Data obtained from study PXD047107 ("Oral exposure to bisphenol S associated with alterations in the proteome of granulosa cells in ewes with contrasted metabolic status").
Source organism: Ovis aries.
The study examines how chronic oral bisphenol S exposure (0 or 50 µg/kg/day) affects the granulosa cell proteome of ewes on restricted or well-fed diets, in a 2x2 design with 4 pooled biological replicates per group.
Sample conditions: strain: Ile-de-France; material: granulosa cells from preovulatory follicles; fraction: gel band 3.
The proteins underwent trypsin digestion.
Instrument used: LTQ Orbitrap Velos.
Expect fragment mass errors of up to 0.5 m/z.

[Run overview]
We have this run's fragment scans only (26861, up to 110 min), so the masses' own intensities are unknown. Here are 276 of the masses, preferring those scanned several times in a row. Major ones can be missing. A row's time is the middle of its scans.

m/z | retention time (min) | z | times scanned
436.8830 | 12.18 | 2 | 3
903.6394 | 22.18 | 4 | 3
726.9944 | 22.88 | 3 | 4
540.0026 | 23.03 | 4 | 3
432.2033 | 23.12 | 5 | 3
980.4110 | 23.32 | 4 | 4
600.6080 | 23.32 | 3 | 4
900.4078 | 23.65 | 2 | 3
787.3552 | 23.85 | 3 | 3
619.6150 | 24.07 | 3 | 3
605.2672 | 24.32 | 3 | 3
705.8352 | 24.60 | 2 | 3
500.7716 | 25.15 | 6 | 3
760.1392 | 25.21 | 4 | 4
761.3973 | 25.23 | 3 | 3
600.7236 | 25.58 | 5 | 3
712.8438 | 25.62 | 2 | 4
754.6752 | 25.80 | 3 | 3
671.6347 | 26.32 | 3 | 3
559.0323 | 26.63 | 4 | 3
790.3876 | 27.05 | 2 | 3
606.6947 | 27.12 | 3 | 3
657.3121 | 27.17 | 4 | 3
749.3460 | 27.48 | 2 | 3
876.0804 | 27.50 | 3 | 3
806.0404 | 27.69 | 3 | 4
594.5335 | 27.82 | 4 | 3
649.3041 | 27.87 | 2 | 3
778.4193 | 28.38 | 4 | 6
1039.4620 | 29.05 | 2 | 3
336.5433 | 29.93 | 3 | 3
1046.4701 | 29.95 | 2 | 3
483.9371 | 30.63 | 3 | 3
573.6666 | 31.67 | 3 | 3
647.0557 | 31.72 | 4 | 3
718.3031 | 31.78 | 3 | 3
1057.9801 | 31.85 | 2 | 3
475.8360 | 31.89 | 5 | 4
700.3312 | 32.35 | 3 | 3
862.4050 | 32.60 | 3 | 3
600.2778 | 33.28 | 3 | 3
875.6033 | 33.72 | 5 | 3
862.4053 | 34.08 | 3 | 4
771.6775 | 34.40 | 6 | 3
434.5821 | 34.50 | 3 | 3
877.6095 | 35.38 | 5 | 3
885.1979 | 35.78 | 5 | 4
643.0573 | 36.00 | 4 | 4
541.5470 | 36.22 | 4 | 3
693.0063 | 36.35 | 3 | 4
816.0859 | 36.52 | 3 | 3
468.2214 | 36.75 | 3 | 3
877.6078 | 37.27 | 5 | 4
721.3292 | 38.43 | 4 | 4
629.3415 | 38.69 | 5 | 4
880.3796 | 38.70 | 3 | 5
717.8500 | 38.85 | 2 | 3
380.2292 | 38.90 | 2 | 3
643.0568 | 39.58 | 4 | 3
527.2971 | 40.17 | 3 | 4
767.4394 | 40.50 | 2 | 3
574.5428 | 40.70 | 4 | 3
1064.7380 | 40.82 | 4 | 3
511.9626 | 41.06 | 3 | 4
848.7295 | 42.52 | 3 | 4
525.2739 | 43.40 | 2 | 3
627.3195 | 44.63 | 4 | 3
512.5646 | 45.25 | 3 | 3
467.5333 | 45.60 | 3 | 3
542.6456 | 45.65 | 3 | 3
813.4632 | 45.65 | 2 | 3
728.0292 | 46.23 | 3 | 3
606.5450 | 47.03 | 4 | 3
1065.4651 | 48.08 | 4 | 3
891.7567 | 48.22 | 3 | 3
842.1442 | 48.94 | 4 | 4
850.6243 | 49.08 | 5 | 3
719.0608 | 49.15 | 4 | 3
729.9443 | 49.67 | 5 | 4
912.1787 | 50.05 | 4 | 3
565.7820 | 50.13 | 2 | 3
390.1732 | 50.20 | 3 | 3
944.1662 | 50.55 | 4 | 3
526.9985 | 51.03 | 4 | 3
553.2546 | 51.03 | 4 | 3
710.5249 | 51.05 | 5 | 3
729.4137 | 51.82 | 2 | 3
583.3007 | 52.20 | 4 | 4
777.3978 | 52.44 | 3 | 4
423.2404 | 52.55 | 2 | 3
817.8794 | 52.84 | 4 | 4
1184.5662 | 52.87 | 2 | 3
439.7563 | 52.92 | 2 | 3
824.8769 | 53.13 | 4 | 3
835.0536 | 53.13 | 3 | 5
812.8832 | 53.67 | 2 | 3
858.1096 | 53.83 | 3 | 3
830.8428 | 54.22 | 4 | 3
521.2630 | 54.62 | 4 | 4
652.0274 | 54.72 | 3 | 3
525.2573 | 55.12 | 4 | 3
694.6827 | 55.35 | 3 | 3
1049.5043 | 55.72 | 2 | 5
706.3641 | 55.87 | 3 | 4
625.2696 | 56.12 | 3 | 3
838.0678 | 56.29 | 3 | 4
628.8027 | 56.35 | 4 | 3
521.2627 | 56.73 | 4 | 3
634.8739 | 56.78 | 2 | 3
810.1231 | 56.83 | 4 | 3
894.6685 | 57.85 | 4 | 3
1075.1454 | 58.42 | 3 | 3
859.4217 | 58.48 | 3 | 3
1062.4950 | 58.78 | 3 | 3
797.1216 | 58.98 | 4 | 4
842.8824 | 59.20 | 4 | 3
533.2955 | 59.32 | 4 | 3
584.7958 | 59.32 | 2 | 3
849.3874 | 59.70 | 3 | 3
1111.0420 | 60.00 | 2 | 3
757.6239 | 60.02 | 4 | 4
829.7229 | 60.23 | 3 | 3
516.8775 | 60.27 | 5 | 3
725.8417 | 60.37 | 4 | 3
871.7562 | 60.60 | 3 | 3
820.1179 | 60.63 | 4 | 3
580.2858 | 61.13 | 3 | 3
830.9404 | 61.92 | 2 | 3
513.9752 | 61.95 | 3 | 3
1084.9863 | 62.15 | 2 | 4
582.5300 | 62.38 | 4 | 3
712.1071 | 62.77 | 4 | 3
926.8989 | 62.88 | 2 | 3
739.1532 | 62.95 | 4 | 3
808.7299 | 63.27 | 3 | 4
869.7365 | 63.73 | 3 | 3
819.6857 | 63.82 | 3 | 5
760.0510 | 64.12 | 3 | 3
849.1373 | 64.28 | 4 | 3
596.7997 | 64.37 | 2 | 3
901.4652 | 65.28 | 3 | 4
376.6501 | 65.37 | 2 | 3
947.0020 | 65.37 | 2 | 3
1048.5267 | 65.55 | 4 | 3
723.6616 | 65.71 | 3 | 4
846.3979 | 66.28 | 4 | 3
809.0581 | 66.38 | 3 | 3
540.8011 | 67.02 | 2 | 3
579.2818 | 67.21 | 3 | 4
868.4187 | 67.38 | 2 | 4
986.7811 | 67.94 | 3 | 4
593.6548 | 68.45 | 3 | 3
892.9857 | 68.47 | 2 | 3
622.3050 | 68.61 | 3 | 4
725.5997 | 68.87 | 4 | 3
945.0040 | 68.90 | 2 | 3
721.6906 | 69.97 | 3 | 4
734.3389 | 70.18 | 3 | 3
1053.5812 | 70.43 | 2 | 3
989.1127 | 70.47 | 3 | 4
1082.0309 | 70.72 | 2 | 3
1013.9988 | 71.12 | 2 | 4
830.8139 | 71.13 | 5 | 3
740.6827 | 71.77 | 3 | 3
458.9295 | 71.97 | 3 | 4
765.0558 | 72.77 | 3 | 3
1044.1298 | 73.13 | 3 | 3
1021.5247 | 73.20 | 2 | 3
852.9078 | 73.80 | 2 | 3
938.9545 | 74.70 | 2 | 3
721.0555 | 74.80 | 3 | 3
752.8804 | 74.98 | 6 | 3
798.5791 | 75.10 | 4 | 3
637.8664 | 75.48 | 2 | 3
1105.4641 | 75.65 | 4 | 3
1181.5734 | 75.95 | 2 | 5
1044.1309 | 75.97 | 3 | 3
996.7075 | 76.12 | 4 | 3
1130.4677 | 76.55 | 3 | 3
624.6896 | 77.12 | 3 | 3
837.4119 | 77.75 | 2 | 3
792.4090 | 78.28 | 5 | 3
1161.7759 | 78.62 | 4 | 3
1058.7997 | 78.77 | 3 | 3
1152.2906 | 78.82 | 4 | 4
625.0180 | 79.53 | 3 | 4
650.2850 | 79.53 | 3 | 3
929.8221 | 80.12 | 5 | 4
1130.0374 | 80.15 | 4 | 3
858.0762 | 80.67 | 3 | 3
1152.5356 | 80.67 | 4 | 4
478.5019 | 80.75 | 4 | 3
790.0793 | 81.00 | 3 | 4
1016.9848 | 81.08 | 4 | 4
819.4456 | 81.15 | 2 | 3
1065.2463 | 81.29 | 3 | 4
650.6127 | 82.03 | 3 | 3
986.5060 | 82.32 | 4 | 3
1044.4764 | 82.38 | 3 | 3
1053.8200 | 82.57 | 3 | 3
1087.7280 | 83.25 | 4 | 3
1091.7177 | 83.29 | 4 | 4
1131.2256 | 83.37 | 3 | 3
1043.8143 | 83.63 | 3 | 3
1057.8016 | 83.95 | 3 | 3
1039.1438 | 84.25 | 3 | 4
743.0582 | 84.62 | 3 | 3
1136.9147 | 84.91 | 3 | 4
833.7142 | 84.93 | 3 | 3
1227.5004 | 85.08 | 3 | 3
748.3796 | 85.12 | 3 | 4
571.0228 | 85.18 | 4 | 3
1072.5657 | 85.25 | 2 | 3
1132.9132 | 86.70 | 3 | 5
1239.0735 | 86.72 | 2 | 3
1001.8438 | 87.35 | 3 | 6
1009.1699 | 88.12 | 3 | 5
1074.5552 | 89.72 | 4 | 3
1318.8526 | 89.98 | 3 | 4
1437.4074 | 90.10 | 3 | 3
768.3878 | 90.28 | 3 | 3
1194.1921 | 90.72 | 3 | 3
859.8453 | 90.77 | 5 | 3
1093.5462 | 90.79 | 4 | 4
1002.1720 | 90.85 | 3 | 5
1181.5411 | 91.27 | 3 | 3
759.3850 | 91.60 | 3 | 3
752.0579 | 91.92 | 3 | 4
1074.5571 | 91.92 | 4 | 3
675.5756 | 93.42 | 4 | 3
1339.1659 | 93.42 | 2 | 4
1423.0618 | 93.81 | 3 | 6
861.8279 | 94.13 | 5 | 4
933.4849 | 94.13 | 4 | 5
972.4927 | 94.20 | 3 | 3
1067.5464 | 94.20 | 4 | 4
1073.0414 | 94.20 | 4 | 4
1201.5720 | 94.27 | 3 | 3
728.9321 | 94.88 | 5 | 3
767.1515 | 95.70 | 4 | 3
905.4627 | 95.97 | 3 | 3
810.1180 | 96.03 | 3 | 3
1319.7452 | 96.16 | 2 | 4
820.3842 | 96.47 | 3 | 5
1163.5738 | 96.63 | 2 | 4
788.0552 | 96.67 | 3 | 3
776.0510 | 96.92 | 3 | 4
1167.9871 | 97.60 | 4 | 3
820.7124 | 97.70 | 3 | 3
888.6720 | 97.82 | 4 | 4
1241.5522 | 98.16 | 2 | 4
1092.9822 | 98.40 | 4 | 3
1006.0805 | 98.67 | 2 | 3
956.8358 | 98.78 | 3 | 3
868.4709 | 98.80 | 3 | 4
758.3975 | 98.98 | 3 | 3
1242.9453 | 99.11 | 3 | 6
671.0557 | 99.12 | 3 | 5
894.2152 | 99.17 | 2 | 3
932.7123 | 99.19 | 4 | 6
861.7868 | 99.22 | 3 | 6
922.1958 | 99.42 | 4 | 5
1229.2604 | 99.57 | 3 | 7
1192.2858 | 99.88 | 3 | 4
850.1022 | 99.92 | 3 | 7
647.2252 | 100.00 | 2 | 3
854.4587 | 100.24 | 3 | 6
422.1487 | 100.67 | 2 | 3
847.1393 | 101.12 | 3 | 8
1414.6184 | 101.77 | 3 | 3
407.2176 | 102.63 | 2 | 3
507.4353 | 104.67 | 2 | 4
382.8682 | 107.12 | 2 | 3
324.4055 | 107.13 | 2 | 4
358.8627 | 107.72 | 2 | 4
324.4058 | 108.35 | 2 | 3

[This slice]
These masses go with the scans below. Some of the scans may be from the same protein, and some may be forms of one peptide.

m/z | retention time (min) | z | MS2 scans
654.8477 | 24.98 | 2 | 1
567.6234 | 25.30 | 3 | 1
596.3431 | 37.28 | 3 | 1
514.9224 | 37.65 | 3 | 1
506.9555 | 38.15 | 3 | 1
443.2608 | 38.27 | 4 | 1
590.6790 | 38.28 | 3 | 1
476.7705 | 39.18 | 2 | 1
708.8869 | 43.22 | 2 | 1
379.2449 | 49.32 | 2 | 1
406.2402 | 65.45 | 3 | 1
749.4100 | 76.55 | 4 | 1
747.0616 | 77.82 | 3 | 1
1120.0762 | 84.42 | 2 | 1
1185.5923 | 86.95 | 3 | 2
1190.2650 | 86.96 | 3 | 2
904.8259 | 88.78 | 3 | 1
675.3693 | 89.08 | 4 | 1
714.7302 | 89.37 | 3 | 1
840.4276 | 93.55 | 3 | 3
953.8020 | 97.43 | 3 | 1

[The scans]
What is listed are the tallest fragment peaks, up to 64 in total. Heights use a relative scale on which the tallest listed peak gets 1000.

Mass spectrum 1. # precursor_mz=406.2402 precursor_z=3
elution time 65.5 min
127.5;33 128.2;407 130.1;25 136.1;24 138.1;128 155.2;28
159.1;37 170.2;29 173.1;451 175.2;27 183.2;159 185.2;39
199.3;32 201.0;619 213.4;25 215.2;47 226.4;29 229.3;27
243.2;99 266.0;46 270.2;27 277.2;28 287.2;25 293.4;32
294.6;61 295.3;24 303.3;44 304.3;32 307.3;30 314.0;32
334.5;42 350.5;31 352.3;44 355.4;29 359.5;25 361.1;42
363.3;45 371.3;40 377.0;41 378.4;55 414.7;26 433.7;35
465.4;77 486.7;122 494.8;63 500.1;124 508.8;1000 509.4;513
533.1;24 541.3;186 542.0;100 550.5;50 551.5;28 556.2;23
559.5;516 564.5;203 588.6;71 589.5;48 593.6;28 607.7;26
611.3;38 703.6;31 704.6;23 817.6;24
Proposed peptide: VTSILDWVRK, probability 0.99
Interpreted peaks:
303.3 y2+
508.8 y8++
559.5 y9++
201.0 b2+
500.1 y8-H2O++
183.2 b2-H2O+
173.1 a2+
159.1 imm(W)

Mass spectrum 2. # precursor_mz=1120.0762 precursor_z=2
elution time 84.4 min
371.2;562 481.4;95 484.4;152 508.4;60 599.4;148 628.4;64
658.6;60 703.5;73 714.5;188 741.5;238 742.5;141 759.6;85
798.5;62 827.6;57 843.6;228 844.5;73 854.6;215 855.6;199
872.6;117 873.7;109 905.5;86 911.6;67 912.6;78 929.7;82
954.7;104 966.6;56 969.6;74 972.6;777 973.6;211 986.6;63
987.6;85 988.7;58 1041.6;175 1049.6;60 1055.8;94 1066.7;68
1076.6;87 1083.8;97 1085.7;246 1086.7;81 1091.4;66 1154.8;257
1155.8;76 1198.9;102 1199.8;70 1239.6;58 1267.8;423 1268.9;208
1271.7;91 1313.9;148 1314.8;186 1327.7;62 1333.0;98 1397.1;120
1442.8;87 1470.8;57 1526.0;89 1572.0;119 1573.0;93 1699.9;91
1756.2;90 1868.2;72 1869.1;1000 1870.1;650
Proposed peptide: ALELLQEEDLIEEDDIPVR, probability 0.90
Interpreted peaks:
371.2 y3+
484.4 y4+
599.4 y5+
714.5 y6+
843.6 y7+
972.6 y8+
1085.7 y9+
1198.9 y10+
1313.9 y11+
1442.8 y12+
1572.0 y13+
1699.9 y14+
1041.6 b9+
1154.8 b10+
1267.8 b11+
1397.1 b12+
1526.0 b13+
1756.2 b15+
1869.1 b16+
954.7 y8-H2O+ or y16-H2O++
844.5 y7+ isotope
973.6 y8+ isotope
1086.7 y9+ isotope
1155.8 b10+ isotope
1199.8 y10+ isotope
1268.9 b11+ isotope
1573.0 y13+ isotope
1870.1 b16+ isotope

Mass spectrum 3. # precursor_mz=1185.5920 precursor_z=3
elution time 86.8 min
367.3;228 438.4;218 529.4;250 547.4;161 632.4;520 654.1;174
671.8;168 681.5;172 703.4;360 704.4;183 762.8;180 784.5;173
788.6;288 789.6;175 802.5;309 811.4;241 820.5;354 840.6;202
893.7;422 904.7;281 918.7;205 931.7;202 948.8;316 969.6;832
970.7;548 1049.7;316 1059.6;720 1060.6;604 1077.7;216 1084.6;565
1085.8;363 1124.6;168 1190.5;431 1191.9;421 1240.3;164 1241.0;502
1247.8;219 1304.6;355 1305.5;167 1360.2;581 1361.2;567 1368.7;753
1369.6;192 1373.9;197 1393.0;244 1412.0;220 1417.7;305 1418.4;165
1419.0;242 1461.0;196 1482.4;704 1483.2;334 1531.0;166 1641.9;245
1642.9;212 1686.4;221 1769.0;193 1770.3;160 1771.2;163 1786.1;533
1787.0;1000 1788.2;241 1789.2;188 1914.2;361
Proposed peptide: EC[Carbamidomethyl]VGFGAVQEVPVGLVQPASAVLYDYYNPERK, probability 0.90
Interpreted peaks:
529.4 y4+
1084.6 y8+
1247.8 y9+
1531.0 y12+
1786.1 y15+
893.7 y15++
1914.2 y16+
1190.5 y21++
1304.6 y23++
1417.7 y25++
820.5 b8+
1077.7 b10+
1641.9 b16+
788.6 y6-H2O+
1769.0 y15-NH3+
632.4 b6-H2O+
703.4 b7-H2O+
802.5 b8-H2O+
1059.6 b10-H2O+
948.8 b9+ or y16-H2O++
704.4 b7-H2O+ isotope
789.6 y6-H2O+ isotope
1060.6 b10-H2O+ isotope
1642.9 b16+ isotope

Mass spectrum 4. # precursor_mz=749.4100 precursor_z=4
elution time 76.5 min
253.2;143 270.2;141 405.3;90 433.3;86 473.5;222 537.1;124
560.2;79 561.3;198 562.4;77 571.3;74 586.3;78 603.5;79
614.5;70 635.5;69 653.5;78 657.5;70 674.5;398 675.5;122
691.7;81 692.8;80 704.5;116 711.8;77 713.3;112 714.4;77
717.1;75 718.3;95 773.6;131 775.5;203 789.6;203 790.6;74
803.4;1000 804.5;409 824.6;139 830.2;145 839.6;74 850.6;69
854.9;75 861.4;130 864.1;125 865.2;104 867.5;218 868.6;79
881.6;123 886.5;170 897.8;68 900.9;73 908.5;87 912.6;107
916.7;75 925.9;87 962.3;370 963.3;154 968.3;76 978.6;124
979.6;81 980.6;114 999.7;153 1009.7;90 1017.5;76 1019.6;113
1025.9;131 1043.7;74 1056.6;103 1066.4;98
Proposed peptide: RFEQLELRPVLYNYLDRDLTVSVR, probability 0.99
Interpreted peaks:
674.5 y6+
473.5 y8++
864.1 y14++
962.3 y16++
433.3 b3+
803.4 b6+
537.1 b8++
691.7 b11++
830.2 b13++
968.3 b15++
405.3 a3+
561.3 b4+ or y5+
675.5 y6+ isotope
804.5 b6+ isotope

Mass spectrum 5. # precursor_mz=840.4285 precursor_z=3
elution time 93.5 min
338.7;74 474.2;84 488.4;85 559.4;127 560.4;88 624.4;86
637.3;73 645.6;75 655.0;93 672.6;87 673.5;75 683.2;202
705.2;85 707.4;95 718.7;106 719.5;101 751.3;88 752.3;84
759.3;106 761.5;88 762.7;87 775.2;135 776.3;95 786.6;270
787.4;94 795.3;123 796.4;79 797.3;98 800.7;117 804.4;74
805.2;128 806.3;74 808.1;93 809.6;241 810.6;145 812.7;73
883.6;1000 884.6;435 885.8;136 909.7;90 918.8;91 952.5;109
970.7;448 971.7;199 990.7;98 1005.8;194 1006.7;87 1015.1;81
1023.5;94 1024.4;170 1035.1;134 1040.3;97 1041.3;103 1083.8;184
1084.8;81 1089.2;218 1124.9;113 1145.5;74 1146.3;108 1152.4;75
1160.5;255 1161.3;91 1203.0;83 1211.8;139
Proposed peptide: VTASDPLEALGSEGALSPGGLASLLR with a potassium ion in place of a proton (+37.956 Da) (unlocalised), probability 0.90
Interpreted peaks:
488.4 y4+
559.4 y5+
672.6 y6+
786.6 y8+
883.6 y9+
970.7 y10+
1083.8 y11+
1211.8 y13+
918.8 y19++
1124.9 y23++
1160.5 y24++
655.0 b13++
971.7 y10+ isotope
1084.8 y11+ isotope

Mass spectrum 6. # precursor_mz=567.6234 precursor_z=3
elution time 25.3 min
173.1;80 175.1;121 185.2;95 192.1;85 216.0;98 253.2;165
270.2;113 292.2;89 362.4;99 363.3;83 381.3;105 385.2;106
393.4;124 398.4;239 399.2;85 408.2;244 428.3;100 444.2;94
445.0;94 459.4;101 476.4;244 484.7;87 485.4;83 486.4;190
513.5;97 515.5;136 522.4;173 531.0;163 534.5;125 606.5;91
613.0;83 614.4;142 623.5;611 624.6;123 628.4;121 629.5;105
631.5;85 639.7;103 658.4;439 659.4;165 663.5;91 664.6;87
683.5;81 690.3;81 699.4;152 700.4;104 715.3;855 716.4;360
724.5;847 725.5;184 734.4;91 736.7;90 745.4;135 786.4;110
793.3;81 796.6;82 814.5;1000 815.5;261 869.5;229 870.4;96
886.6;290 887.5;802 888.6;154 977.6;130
Proposed peptide: LRTDGDGVYTFNSKK, probability 0.99
Interpreted peaks:
362.4 y3+
476.4 y4+
623.5 y5+
724.5 y6+
887.5 y7+
522.4 y9++
270.2 b2+
486.4 b4+
658.4 b6+
715.3 b7+
814.5 b8+
977.6 b9+
459.4 y4-NH3+
606.5 y5-NH3+
253.2 b2-NH3+
624.6 y5+ isotope
659.4 b6+ isotope
725.5 y6+ isotope
815.5 b8+ isotope
888.6 y7+ isotope

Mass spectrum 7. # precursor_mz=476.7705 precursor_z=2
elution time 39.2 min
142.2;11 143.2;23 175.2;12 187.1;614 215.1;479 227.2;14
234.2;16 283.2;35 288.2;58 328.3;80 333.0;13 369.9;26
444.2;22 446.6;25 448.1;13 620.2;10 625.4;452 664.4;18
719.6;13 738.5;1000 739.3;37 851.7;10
Proposed peptide: TLIYEVSK, probability 0.99
Interpreted peaks:
234.2 y2+
625.4 y5+
738.5 y6+
369.9 y6++
215.1 b2+
328.3 b3+
444.2 y4-H2O+
187.1 a2+
739.3 y6+ isotope

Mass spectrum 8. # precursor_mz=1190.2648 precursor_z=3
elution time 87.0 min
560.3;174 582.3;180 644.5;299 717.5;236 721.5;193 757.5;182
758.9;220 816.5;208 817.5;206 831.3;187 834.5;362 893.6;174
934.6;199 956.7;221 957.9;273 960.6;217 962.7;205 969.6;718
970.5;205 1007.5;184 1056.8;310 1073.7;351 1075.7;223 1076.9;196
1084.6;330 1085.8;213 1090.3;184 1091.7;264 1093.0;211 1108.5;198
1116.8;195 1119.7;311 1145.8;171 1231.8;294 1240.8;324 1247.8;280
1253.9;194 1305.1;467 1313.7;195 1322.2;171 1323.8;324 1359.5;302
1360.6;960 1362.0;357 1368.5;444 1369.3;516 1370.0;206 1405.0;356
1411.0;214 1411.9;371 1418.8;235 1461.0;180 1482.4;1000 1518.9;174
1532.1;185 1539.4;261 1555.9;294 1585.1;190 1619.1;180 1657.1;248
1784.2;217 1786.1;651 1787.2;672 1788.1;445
Proposed peptide: E[Methyl]C[Carbamidomethyl]VGFGAVQEVPVGLVQPASAVLYDYYNPERK, probability 0.35 or anything else, probability 0.65
Interpreted peaks:
969.6 y7+
1084.6 y8+
1247.8 y9+
1360.6 y10+
1786.1 y15+
893.6 y15++
957.9 y16++
1007.5 y17++
1368.5 y24++
834.5 b8+
962.7 b9+
1091.7 b10+
1784.2 b17+
717.5 b7-H2O+
816.5 b8-H2O+
934.6 a9+
970.5 y7+ isotope
1085.8 y8+ isotope
1787.2 y15+ isotope

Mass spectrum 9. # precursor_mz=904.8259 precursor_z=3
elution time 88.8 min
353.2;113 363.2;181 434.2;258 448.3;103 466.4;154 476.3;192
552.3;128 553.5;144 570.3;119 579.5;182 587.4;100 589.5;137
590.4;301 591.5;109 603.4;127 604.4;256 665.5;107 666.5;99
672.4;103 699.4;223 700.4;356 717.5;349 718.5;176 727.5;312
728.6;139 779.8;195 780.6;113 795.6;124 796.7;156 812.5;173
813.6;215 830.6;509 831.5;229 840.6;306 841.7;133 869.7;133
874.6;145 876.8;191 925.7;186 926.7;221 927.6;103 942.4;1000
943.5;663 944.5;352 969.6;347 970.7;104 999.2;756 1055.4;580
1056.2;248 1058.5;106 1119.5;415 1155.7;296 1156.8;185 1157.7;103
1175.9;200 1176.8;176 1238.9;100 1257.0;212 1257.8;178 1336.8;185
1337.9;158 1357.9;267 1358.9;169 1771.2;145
Proposed peptide: FSQLQLLLPDSLTTWEIHGVSLSK, probability 0.99
Interpreted peaks:
434.2 y4+
590.4 y6+
727.5 y7+
840.6 y8+
969.6 y9+
1357.9 y12+
942.4 y17++
1055.4 y19++
1119.5 y20++
1175.9 y21++
363.2 b3+
476.3 b4+
604.4 b5+
717.5 b6+
830.6 b7+
587.4 b5-NH3+
700.4 b6-NH3+
812.5 b7-H2O+
813.6 b7-NH3+
925.7 b8-H2O+
926.7 b8-NH3+
448.3 a4+
779.8 y14++ or b14++
1155.7 y10+ or b10+
591.5 y6+ isotope
718.5 b6+ isotope
728.6 y7+ isotope
831.5 b7+ isotope
841.7 y8+ isotope
927.6 b8-NH3+ isotope
970.7 y9+ isotope
1358.9 y12+ isotope

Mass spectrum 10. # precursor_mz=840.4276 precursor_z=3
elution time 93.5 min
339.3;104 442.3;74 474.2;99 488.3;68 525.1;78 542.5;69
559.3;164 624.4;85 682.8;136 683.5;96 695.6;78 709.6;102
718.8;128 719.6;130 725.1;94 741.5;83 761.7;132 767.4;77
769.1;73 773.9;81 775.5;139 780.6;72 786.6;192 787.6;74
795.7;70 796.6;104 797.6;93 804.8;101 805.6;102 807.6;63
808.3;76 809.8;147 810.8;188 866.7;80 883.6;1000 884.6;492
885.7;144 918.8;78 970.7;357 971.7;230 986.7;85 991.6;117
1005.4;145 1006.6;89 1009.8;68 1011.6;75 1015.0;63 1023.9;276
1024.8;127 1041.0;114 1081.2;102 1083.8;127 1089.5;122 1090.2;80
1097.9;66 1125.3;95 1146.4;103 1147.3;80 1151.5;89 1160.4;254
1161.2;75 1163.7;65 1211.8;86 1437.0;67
Same precursor as scan 5 and at about the same time. A modification may sit on another residue here, which would move the fragments between the two sites. Shared peaks include scan 5's y5+, y8+, y9+, y10+, y11+, y13+, y19++ and y24++.
Proposed peptide: VTASDPLEALGSEGALSPGGLASLLR, carrying a calcium ion in place of two protons (+37.947 Da) at an undetermined site, probability 0.90
Interpreted peaks:
488.3 y4+
559.3 y5+
786.6 y8+
883.6 y9+
442.3 y9++
970.7 y10+
1083.8 y11+
1211.8 y13+
918.8 y19++
1023.9 y21++
1081.2 y22++
1160.4 y24++
474.2 b5+
683.5 b14++
718.8 b15++
775.5 b16++
787.6 y8+ isotope
884.6 y9+ isotope
971.7 y10+ isotope

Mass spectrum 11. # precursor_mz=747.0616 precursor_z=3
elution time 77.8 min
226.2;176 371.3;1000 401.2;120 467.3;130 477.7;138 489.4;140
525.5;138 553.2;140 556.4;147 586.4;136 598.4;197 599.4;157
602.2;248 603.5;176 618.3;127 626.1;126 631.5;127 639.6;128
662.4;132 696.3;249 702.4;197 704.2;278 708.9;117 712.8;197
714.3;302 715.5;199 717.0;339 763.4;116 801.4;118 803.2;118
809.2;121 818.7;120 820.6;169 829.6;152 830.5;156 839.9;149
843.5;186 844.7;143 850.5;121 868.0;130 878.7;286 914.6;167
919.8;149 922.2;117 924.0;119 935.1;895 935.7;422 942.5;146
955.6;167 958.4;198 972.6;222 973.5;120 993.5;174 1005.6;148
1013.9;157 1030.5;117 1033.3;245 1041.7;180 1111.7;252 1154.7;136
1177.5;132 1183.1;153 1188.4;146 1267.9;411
Proposed peptide: ALELLKEEDLIEEDDIPVR, probability 0.99
Interpreted peaks:
371.3 y3+
714.3 y6+
843.5 y7+
972.6 y8+
850.5 y14++
1041.7 b9+
1154.7 b10+
1267.9 b11+
763.4 b13++
878.7 b15++
935.1 b16++
1033.3 b18++
973.5 y8+ isotope

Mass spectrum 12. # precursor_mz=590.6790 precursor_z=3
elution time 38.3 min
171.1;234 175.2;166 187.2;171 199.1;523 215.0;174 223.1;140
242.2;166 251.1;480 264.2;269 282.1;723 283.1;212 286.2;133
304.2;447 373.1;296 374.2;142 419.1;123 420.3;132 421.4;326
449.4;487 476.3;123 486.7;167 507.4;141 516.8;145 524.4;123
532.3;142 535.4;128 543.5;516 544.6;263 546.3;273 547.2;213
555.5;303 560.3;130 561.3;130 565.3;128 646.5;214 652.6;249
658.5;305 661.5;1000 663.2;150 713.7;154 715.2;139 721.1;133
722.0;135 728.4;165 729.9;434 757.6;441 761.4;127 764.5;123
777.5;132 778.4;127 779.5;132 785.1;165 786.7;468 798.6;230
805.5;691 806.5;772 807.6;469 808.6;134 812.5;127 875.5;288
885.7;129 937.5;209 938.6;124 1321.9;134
Proposed peptide: VVLHPDHSKVDIGLIK, probability 0.99
Interpreted peaks:
373.1 y3+
187.2 y3++
543.5 y5+
658.5 y6+
757.6 y7+
885.7 y8+
486.7 y9++
555.5 y10++
1321.9 y12+
729.9 y13++
786.7 y14++
199.1 b2+
449.4 b4+
546.3 b5+
798.6 b7+
507.4 b9++
812.5 b15++
242.2 y2-H2O+
652.6 y12-H2O++
721.1 y13-H2O++
171.1 a2+
661.5 b6+ or y12++

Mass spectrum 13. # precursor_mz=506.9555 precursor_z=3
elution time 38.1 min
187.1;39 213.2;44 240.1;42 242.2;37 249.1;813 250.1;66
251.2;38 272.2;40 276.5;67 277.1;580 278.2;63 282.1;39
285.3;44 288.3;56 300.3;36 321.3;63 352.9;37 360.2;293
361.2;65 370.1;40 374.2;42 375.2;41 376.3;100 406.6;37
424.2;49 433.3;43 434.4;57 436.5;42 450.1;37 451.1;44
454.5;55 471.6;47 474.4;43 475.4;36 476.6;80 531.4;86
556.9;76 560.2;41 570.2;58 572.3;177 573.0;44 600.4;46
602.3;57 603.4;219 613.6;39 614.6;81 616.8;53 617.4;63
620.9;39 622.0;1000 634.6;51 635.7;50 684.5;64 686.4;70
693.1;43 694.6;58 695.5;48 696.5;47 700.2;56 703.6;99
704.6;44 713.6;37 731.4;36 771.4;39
Proposed peptide: LYVGKNQLVEVEK, probability 0.98
Interpreted peaks:
603.4 y5+
572.3 y10++
622.0 y11++
703.6 y12++
277.1 b2+
376.3 b3+
433.3 b4+
249.1 a2+

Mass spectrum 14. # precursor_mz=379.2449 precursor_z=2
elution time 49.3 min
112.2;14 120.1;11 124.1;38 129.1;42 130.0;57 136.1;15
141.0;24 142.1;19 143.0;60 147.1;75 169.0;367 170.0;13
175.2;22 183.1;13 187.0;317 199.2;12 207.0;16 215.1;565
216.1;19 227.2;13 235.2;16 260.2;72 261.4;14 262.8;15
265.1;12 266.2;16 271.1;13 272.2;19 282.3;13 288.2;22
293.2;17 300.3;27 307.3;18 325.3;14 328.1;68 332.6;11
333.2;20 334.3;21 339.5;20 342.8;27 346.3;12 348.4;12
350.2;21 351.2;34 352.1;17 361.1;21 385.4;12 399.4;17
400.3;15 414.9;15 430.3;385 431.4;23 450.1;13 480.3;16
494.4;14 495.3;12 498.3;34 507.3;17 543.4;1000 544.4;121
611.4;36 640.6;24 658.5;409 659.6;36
Proposed peptide: VDIGLIK, probability 0.98
Interpreted peaks:
147.1 y1+
260.2 y2+
430.3 y4+
543.4 y5+
658.5 y6+
215.1 b2+
328.1 b3+
498.3 b5+
611.4 b6+
129.1 y1-H2O+
130.0 y1-NH3+
187.0 a2+
300.3 a3+
431.4 y4+ isotope
544.4 y5+ isotope
659.6 y6+ isotope

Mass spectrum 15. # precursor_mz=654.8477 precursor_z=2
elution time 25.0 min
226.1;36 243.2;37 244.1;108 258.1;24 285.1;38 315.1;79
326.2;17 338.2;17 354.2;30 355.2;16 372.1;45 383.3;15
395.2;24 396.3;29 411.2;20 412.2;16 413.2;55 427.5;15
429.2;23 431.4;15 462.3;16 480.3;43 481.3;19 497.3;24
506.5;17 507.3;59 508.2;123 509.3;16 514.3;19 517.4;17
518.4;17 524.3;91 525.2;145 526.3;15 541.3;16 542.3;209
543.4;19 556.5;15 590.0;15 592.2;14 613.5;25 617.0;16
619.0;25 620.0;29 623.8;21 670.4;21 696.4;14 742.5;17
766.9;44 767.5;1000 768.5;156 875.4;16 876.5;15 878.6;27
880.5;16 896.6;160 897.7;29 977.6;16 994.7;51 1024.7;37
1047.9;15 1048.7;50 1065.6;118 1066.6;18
Proposed peptide: LGNQEPGGQIAPK, probability 0.99
Interpreted peaks:
244.1 y2+
315.1 y3+
613.5 y6+
670.4 y7+
767.5 y8+
896.6 y9+
1024.7 y10+
285.1 b3+
413.2 b4+
542.3 b5+
994.7 b10+
1065.6 b11+
226.1 y2-H2O+
411.2 y4-NH3+
878.6 y9-H2O+
395.2 b4-H2O+
396.3 b4-NH3+
524.3 b5-H2O+
525.2 b5-NH3+
1048.7 b11-NH3+
526.3 b5-NH3+ isotope
543.4 b5+ isotope
768.5 y8+ isotope
897.7 y9+ isotope
1066.6 b11+ isotope

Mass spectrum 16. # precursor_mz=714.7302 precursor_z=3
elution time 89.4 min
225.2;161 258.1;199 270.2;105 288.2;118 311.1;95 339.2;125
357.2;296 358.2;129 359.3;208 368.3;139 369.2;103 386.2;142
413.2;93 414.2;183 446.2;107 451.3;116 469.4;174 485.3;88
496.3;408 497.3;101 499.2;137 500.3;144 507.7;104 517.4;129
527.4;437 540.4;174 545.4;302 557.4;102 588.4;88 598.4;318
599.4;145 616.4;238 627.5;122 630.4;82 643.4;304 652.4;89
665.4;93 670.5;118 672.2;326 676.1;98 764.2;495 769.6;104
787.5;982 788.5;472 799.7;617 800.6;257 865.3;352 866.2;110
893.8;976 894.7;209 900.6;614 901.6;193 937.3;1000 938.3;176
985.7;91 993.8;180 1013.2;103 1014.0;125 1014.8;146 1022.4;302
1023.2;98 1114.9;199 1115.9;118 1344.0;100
Proposed peptide: VGLSGMAIADITLLSGFHALR, probability 0.99
Interpreted peaks:
288.2 y2+
359.3 y3+
496.3 y4+
643.4 y5+
787.5 y7+
900.6 y8+
672.2 y12++
764.2 y14++
799.7 y15++
865.3 y16++
893.8 y17++
937.3 y18++
993.8 y19++
1022.4 y20++
270.2 b3+
357.2 b4+
414.2 b5+
545.4 b6+
616.4 b7+
339.2 b4-H2O+
598.4 b7-H2O+
517.4 a6+
588.4 a7+
527.4 b6-H2O+ or y15-H2O+++
497.3 y4+ isotope
599.4 b7-H2O+ isotope
788.5 y7+ isotope
901.6 y8+ isotope

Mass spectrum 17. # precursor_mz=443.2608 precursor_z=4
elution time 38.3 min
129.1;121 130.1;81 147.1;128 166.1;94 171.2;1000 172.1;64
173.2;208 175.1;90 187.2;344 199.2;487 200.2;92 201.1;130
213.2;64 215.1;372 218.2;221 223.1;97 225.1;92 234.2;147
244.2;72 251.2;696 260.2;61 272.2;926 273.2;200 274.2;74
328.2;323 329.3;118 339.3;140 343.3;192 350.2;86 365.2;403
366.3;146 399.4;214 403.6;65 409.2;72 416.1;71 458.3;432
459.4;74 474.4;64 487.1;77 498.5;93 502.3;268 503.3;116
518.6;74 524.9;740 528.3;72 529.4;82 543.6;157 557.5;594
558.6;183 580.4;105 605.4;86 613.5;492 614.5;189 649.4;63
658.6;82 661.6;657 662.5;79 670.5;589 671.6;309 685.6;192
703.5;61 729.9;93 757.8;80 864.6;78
The same neutral mass as scan 12, in a different charge state and at about the same time. Shared peaks include scan 12's b2+, y5+, y6+, y7+ and y13++.
Proposed peptide: VVLHPDHSKVDIGLIK, probability 0.99
Interpreted peaks:
147.1 y1+
260.2 y2+
543.6 y5+
658.6 y6+
757.8 y7+
409.2 y11+++
729.9 y13++
524.9 y14+++
199.2 b2+
171.2 a2+
661.6 b6+ or y12++

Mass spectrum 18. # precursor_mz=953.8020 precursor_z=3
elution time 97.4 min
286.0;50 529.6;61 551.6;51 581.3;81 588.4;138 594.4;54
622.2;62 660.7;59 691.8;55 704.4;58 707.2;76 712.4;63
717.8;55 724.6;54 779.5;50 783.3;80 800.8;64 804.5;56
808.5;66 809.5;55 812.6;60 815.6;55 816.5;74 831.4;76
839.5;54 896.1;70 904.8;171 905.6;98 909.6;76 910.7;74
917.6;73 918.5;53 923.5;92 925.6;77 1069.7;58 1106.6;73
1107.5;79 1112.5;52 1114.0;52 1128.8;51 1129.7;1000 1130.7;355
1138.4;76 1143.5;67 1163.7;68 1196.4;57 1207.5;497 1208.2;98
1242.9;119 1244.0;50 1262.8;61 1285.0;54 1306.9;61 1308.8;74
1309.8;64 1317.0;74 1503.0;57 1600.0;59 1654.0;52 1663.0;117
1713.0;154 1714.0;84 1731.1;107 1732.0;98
Proposed peptide: no confident match

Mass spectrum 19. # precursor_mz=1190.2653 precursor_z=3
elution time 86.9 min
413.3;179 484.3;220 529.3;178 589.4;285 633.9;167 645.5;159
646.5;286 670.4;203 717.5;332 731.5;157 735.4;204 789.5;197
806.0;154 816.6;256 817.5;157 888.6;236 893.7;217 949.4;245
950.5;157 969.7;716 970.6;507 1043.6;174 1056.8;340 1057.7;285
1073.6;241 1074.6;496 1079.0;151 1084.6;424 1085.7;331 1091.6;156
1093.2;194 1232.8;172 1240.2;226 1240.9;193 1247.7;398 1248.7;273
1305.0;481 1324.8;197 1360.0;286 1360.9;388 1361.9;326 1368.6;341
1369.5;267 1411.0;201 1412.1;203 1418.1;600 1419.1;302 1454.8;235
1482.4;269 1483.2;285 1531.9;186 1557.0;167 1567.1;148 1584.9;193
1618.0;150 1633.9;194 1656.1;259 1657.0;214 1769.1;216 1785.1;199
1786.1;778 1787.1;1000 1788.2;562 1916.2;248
Proposed peptide: E[Methyl]C[Carbamidomethyl]VGFGAVQEVPVGLVQPASAVLYDYYNPERK, probability 0.35 or anything else, probability 0.65
Interpreted peaks:
529.3 y4+
969.7 y7+
1084.6 y8+
1247.7 y9+
1360.9 y10+
1618.0 y13+
1786.1 y15+
893.7 y15++
1368.6 y24++
1418.1 y25++
735.4 b7+
1091.6 b10+
1557.0 b15+
1656.1 b16+
789.5 y6-NH3+
1769.1 y15-NH3+
589.4 b5-H2O+
646.5 b6-H2O+
717.5 b7-H2O+
816.6 b8-H2O+
1073.6 b10-H2O+
1074.6 b10-NH3+
817.5 b8-H2O+ isotope
970.6 y7+ isotope
1085.7 y8+ isotope
1248.7 y9+ isotope
1361.9 y10+ isotope
1657.0 b16+ isotope
1787.1 y15+ isotope

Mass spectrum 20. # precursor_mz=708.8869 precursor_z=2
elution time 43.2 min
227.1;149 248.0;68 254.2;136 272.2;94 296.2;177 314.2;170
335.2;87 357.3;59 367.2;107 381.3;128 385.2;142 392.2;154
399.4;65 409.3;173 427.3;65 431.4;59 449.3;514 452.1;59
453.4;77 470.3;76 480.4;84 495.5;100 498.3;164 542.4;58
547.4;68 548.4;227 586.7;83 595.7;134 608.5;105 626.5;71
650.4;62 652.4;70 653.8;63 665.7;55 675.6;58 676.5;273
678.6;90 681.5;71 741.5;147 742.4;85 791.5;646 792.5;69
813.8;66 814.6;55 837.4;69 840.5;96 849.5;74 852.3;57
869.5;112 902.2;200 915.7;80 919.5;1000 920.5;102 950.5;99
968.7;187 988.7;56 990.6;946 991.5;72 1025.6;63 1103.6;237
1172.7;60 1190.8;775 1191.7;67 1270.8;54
Proposed peptide: ILSLAQDQVGGSTK, probability 0.99
Interpreted peaks:
335.2 y3+
392.2 y4+
449.3 y5+
548.4 y6+
676.5 y7+
791.5 y8+
919.5 y9+
990.6 y10+
1103.6 y11+
1190.8 y12+
652.4 y13++
227.1 b2+
314.2 b3+
427.3 b4+
498.3 b5+
626.5 b6+
741.5 b7+
869.5 b8+
968.7 b9+
1025.6 b10+
1270.8 b13+
431.4 y5-H2O+
1172.7 y12-H2O+
296.2 b3-H2O+
409.3 b4-H2O+
480.4 b5-H2O+
608.5 b6-H2O+
950.5 b9-H2O+
399.4 a4+
470.3 a5+
742.4 b7+ isotope
792.5 y8+ isotope
920.5 y9+ isotope
991.5 y10+ isotope
1191.7 y12+ isotope

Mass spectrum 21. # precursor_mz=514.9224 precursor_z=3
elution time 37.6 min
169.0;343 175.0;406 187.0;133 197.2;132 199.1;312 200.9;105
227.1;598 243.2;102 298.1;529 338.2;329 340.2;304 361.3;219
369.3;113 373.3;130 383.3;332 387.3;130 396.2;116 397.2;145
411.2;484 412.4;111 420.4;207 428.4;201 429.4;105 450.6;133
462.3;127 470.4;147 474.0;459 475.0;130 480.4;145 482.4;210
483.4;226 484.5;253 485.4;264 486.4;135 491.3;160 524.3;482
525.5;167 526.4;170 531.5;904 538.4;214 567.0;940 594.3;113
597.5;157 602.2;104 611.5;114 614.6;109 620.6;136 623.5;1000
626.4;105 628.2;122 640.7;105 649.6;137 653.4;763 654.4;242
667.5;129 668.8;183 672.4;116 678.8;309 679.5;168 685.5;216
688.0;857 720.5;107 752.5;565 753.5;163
Proposed peptide: APEIAN[Deamidated]GHVEYSVR, probability 0.98
Interpreted peaks:
175.0 y1+
361.3 y3+
524.3 y4+
653.4 y5+
752.5 y6+
474.0 y8++
531.5 y9++
567.0 y10++
623.5 y11++
688.0 y12++
169.0 b2+
298.1 b3+
411.2 b4+
482.4 b5+
396.2 b8++
525.5 y4+ isotope
753.5 y6+ isotope

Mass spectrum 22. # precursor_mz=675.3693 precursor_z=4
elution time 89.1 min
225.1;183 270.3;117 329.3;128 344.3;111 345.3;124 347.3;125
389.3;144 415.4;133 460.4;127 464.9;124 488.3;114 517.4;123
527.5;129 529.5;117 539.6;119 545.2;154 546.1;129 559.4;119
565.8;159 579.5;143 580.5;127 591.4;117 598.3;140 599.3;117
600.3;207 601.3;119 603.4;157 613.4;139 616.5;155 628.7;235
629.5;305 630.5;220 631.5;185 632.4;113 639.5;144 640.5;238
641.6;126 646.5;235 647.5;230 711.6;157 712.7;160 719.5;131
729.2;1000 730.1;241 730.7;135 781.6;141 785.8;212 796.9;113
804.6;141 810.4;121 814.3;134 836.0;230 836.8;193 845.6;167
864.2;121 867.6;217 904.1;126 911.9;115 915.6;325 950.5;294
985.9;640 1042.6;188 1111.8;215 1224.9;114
Relative to scan 16, the neutral mass is about 556.28 Da heavier. The peaks in common include scan 16's b3+, b6+ and b7+. Moved by the same mass: scan 16's y3+ to 915.6 (y8+ here).
Proposed peptide: VGLSGMAIADITLLSGFHALRADLEK, probability 0.99
Interpreted peaks:
389.3 y3+
915.6 y8+
729.2 y13++
785.8 y14++
836.0 y15++
985.9 y18++
270.3 b3+
545.2 b6+
616.5 b7+
598.3 b7-H2O+

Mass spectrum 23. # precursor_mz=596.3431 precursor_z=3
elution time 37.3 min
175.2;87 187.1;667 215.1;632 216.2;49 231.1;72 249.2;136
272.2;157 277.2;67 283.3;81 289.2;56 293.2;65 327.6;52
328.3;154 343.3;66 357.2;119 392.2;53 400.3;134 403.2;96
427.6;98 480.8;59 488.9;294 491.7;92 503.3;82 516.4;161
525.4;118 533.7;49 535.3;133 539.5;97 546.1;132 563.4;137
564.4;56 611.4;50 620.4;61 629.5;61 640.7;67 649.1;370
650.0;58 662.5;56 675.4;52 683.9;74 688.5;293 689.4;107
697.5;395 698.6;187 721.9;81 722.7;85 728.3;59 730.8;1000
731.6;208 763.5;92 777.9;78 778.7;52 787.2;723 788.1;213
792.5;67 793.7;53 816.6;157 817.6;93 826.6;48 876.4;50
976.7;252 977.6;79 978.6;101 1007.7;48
Relative to scan 7, this peptide measures about 834.48 Da heavier. Shared peaks include that scan's b2+ and b3+. Shifted by that mass, divided by the ion's charge: scan 7's y6++ to 787.2 (y14++ here).
Proposed peptide: TLIYEVSKRPSGIPAR, probability 0.99
Interpreted peaks:
175.2 y1+
343.3 y3+
697.5 y7+
427.6 y8++
491.7 y9++
535.3 y10++
357.2 y10+++
649.1 y12++
730.8 y13++
787.2 y14++
525.4 y14+++
215.1 b2+
328.3 b3+
620.4 b5+
546.1 b9++
187.1 a2+
698.6 y7+ isotope

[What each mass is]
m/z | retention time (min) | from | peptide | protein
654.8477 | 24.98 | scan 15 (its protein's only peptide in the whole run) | LGNQEPGGQIAPK | SERPINF2 (rests on one peptide)
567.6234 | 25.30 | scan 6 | LRTDGDGVYTFNSKK | Uncharacterized protein (A0AC11BIC9)
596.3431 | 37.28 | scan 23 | TLIYEVSKRPSGIPAR | Ig-like domain-containing protein (A0A835ZRY9)
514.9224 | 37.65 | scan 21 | APEIAN[Deamidated]GHVEYSVR | Uncharacterized protein (A0AC11BIC9)
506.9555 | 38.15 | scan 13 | LYVGKNQLVEVEK | Uncharacterized protein (A0AC11BIC9)
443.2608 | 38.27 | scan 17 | VVLHPDHSKVDIGLIK | Uncharacterized protein (A0AC11BIC9)
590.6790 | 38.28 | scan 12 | VVLHPDHSKVDIGLIK | Uncharacterized protein (A0AC11BIC9)
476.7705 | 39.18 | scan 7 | TLIYEVSK | Ig-like domain-containing protein (A0A835ZRY9)
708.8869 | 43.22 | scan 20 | ILSLAQDQVGGSTK | a variant or close relative of C4a anaphylatoxin (A0A836CVH6)
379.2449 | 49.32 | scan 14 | VDIGLIK | Uncharacterized protein (A0AC11BIC9)
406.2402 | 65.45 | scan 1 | VTSILDWVRK | Uncharacterized protein (A0AC11BIC9)
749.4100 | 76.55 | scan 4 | RFEQLELRPVLYNYLDRDLTVSVR | C4a anaphylatoxin (A0A836CVH6) (or a close relative)
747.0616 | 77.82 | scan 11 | ALELLKEEDLIEEDDIPVR | C4a anaphylatoxin (A0A836CVH6)
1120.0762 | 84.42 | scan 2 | ALELLQEEDLIEEDDIPVR | a variant or close relative of C4a anaphylatoxin (A0A836CVH6)
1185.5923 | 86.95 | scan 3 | EC[Carbamidomethyl]VGFGAVQEVPVGLVQPASAVLYDYYNPERK | C4a anaphylatoxin (A0A836CVH6)
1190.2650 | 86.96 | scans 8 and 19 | E[Methyl]C[Carbamidomethyl]VGFGAVQEVPVGLVQPASAVLYDYYNPERK (only a guess) | C4a anaphylatoxin (A0A836CVH6), if the peptide is right
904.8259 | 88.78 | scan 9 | FSQLQLLLPDSLTTWEIHGVSLSK | C4a anaphylatoxin (A0A836CVH6)
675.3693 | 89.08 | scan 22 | VGLSGMAIADITLLSGFHALRADLEK | C4a anaphylatoxin (A0A836CVH6)
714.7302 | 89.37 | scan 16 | VGLSGMAIADITLLSGFHALR | C4a anaphylatoxin (A0A836CVH6)
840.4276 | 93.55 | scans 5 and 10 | VTASDPLEALGSEGALSPGGLASLLR plus a calcium ion in place of two protons (+37.947 Da), site not determined | C4a anaphylatoxin (A0A836CVH6)
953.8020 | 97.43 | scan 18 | unknown | -

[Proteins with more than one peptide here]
- Scans 1, 6, 12, 13, 14, 17 and 21: 6 peptides of Uncharacterized protein (LOC101102413, A0AC11BIC9). These scans cover residues 52-65, 131-145, 237-265 and 406-415 of its 420 residues.
- Scans 2, 3, 4, 5, 9, 10, 11, 16, 20 and 22: 9 peptides of C4a anaphylatoxin (JEQ12_010475, A0A836CVH6) or of its close relatives. Scans 8 and 19 may belong here too.
- Scans 7 and 23: 2 peptides of Ig-like domain-containing protein (JEQ12_007517, A0A835ZRY9). These scans cover residues 235-250 of its 335 residues.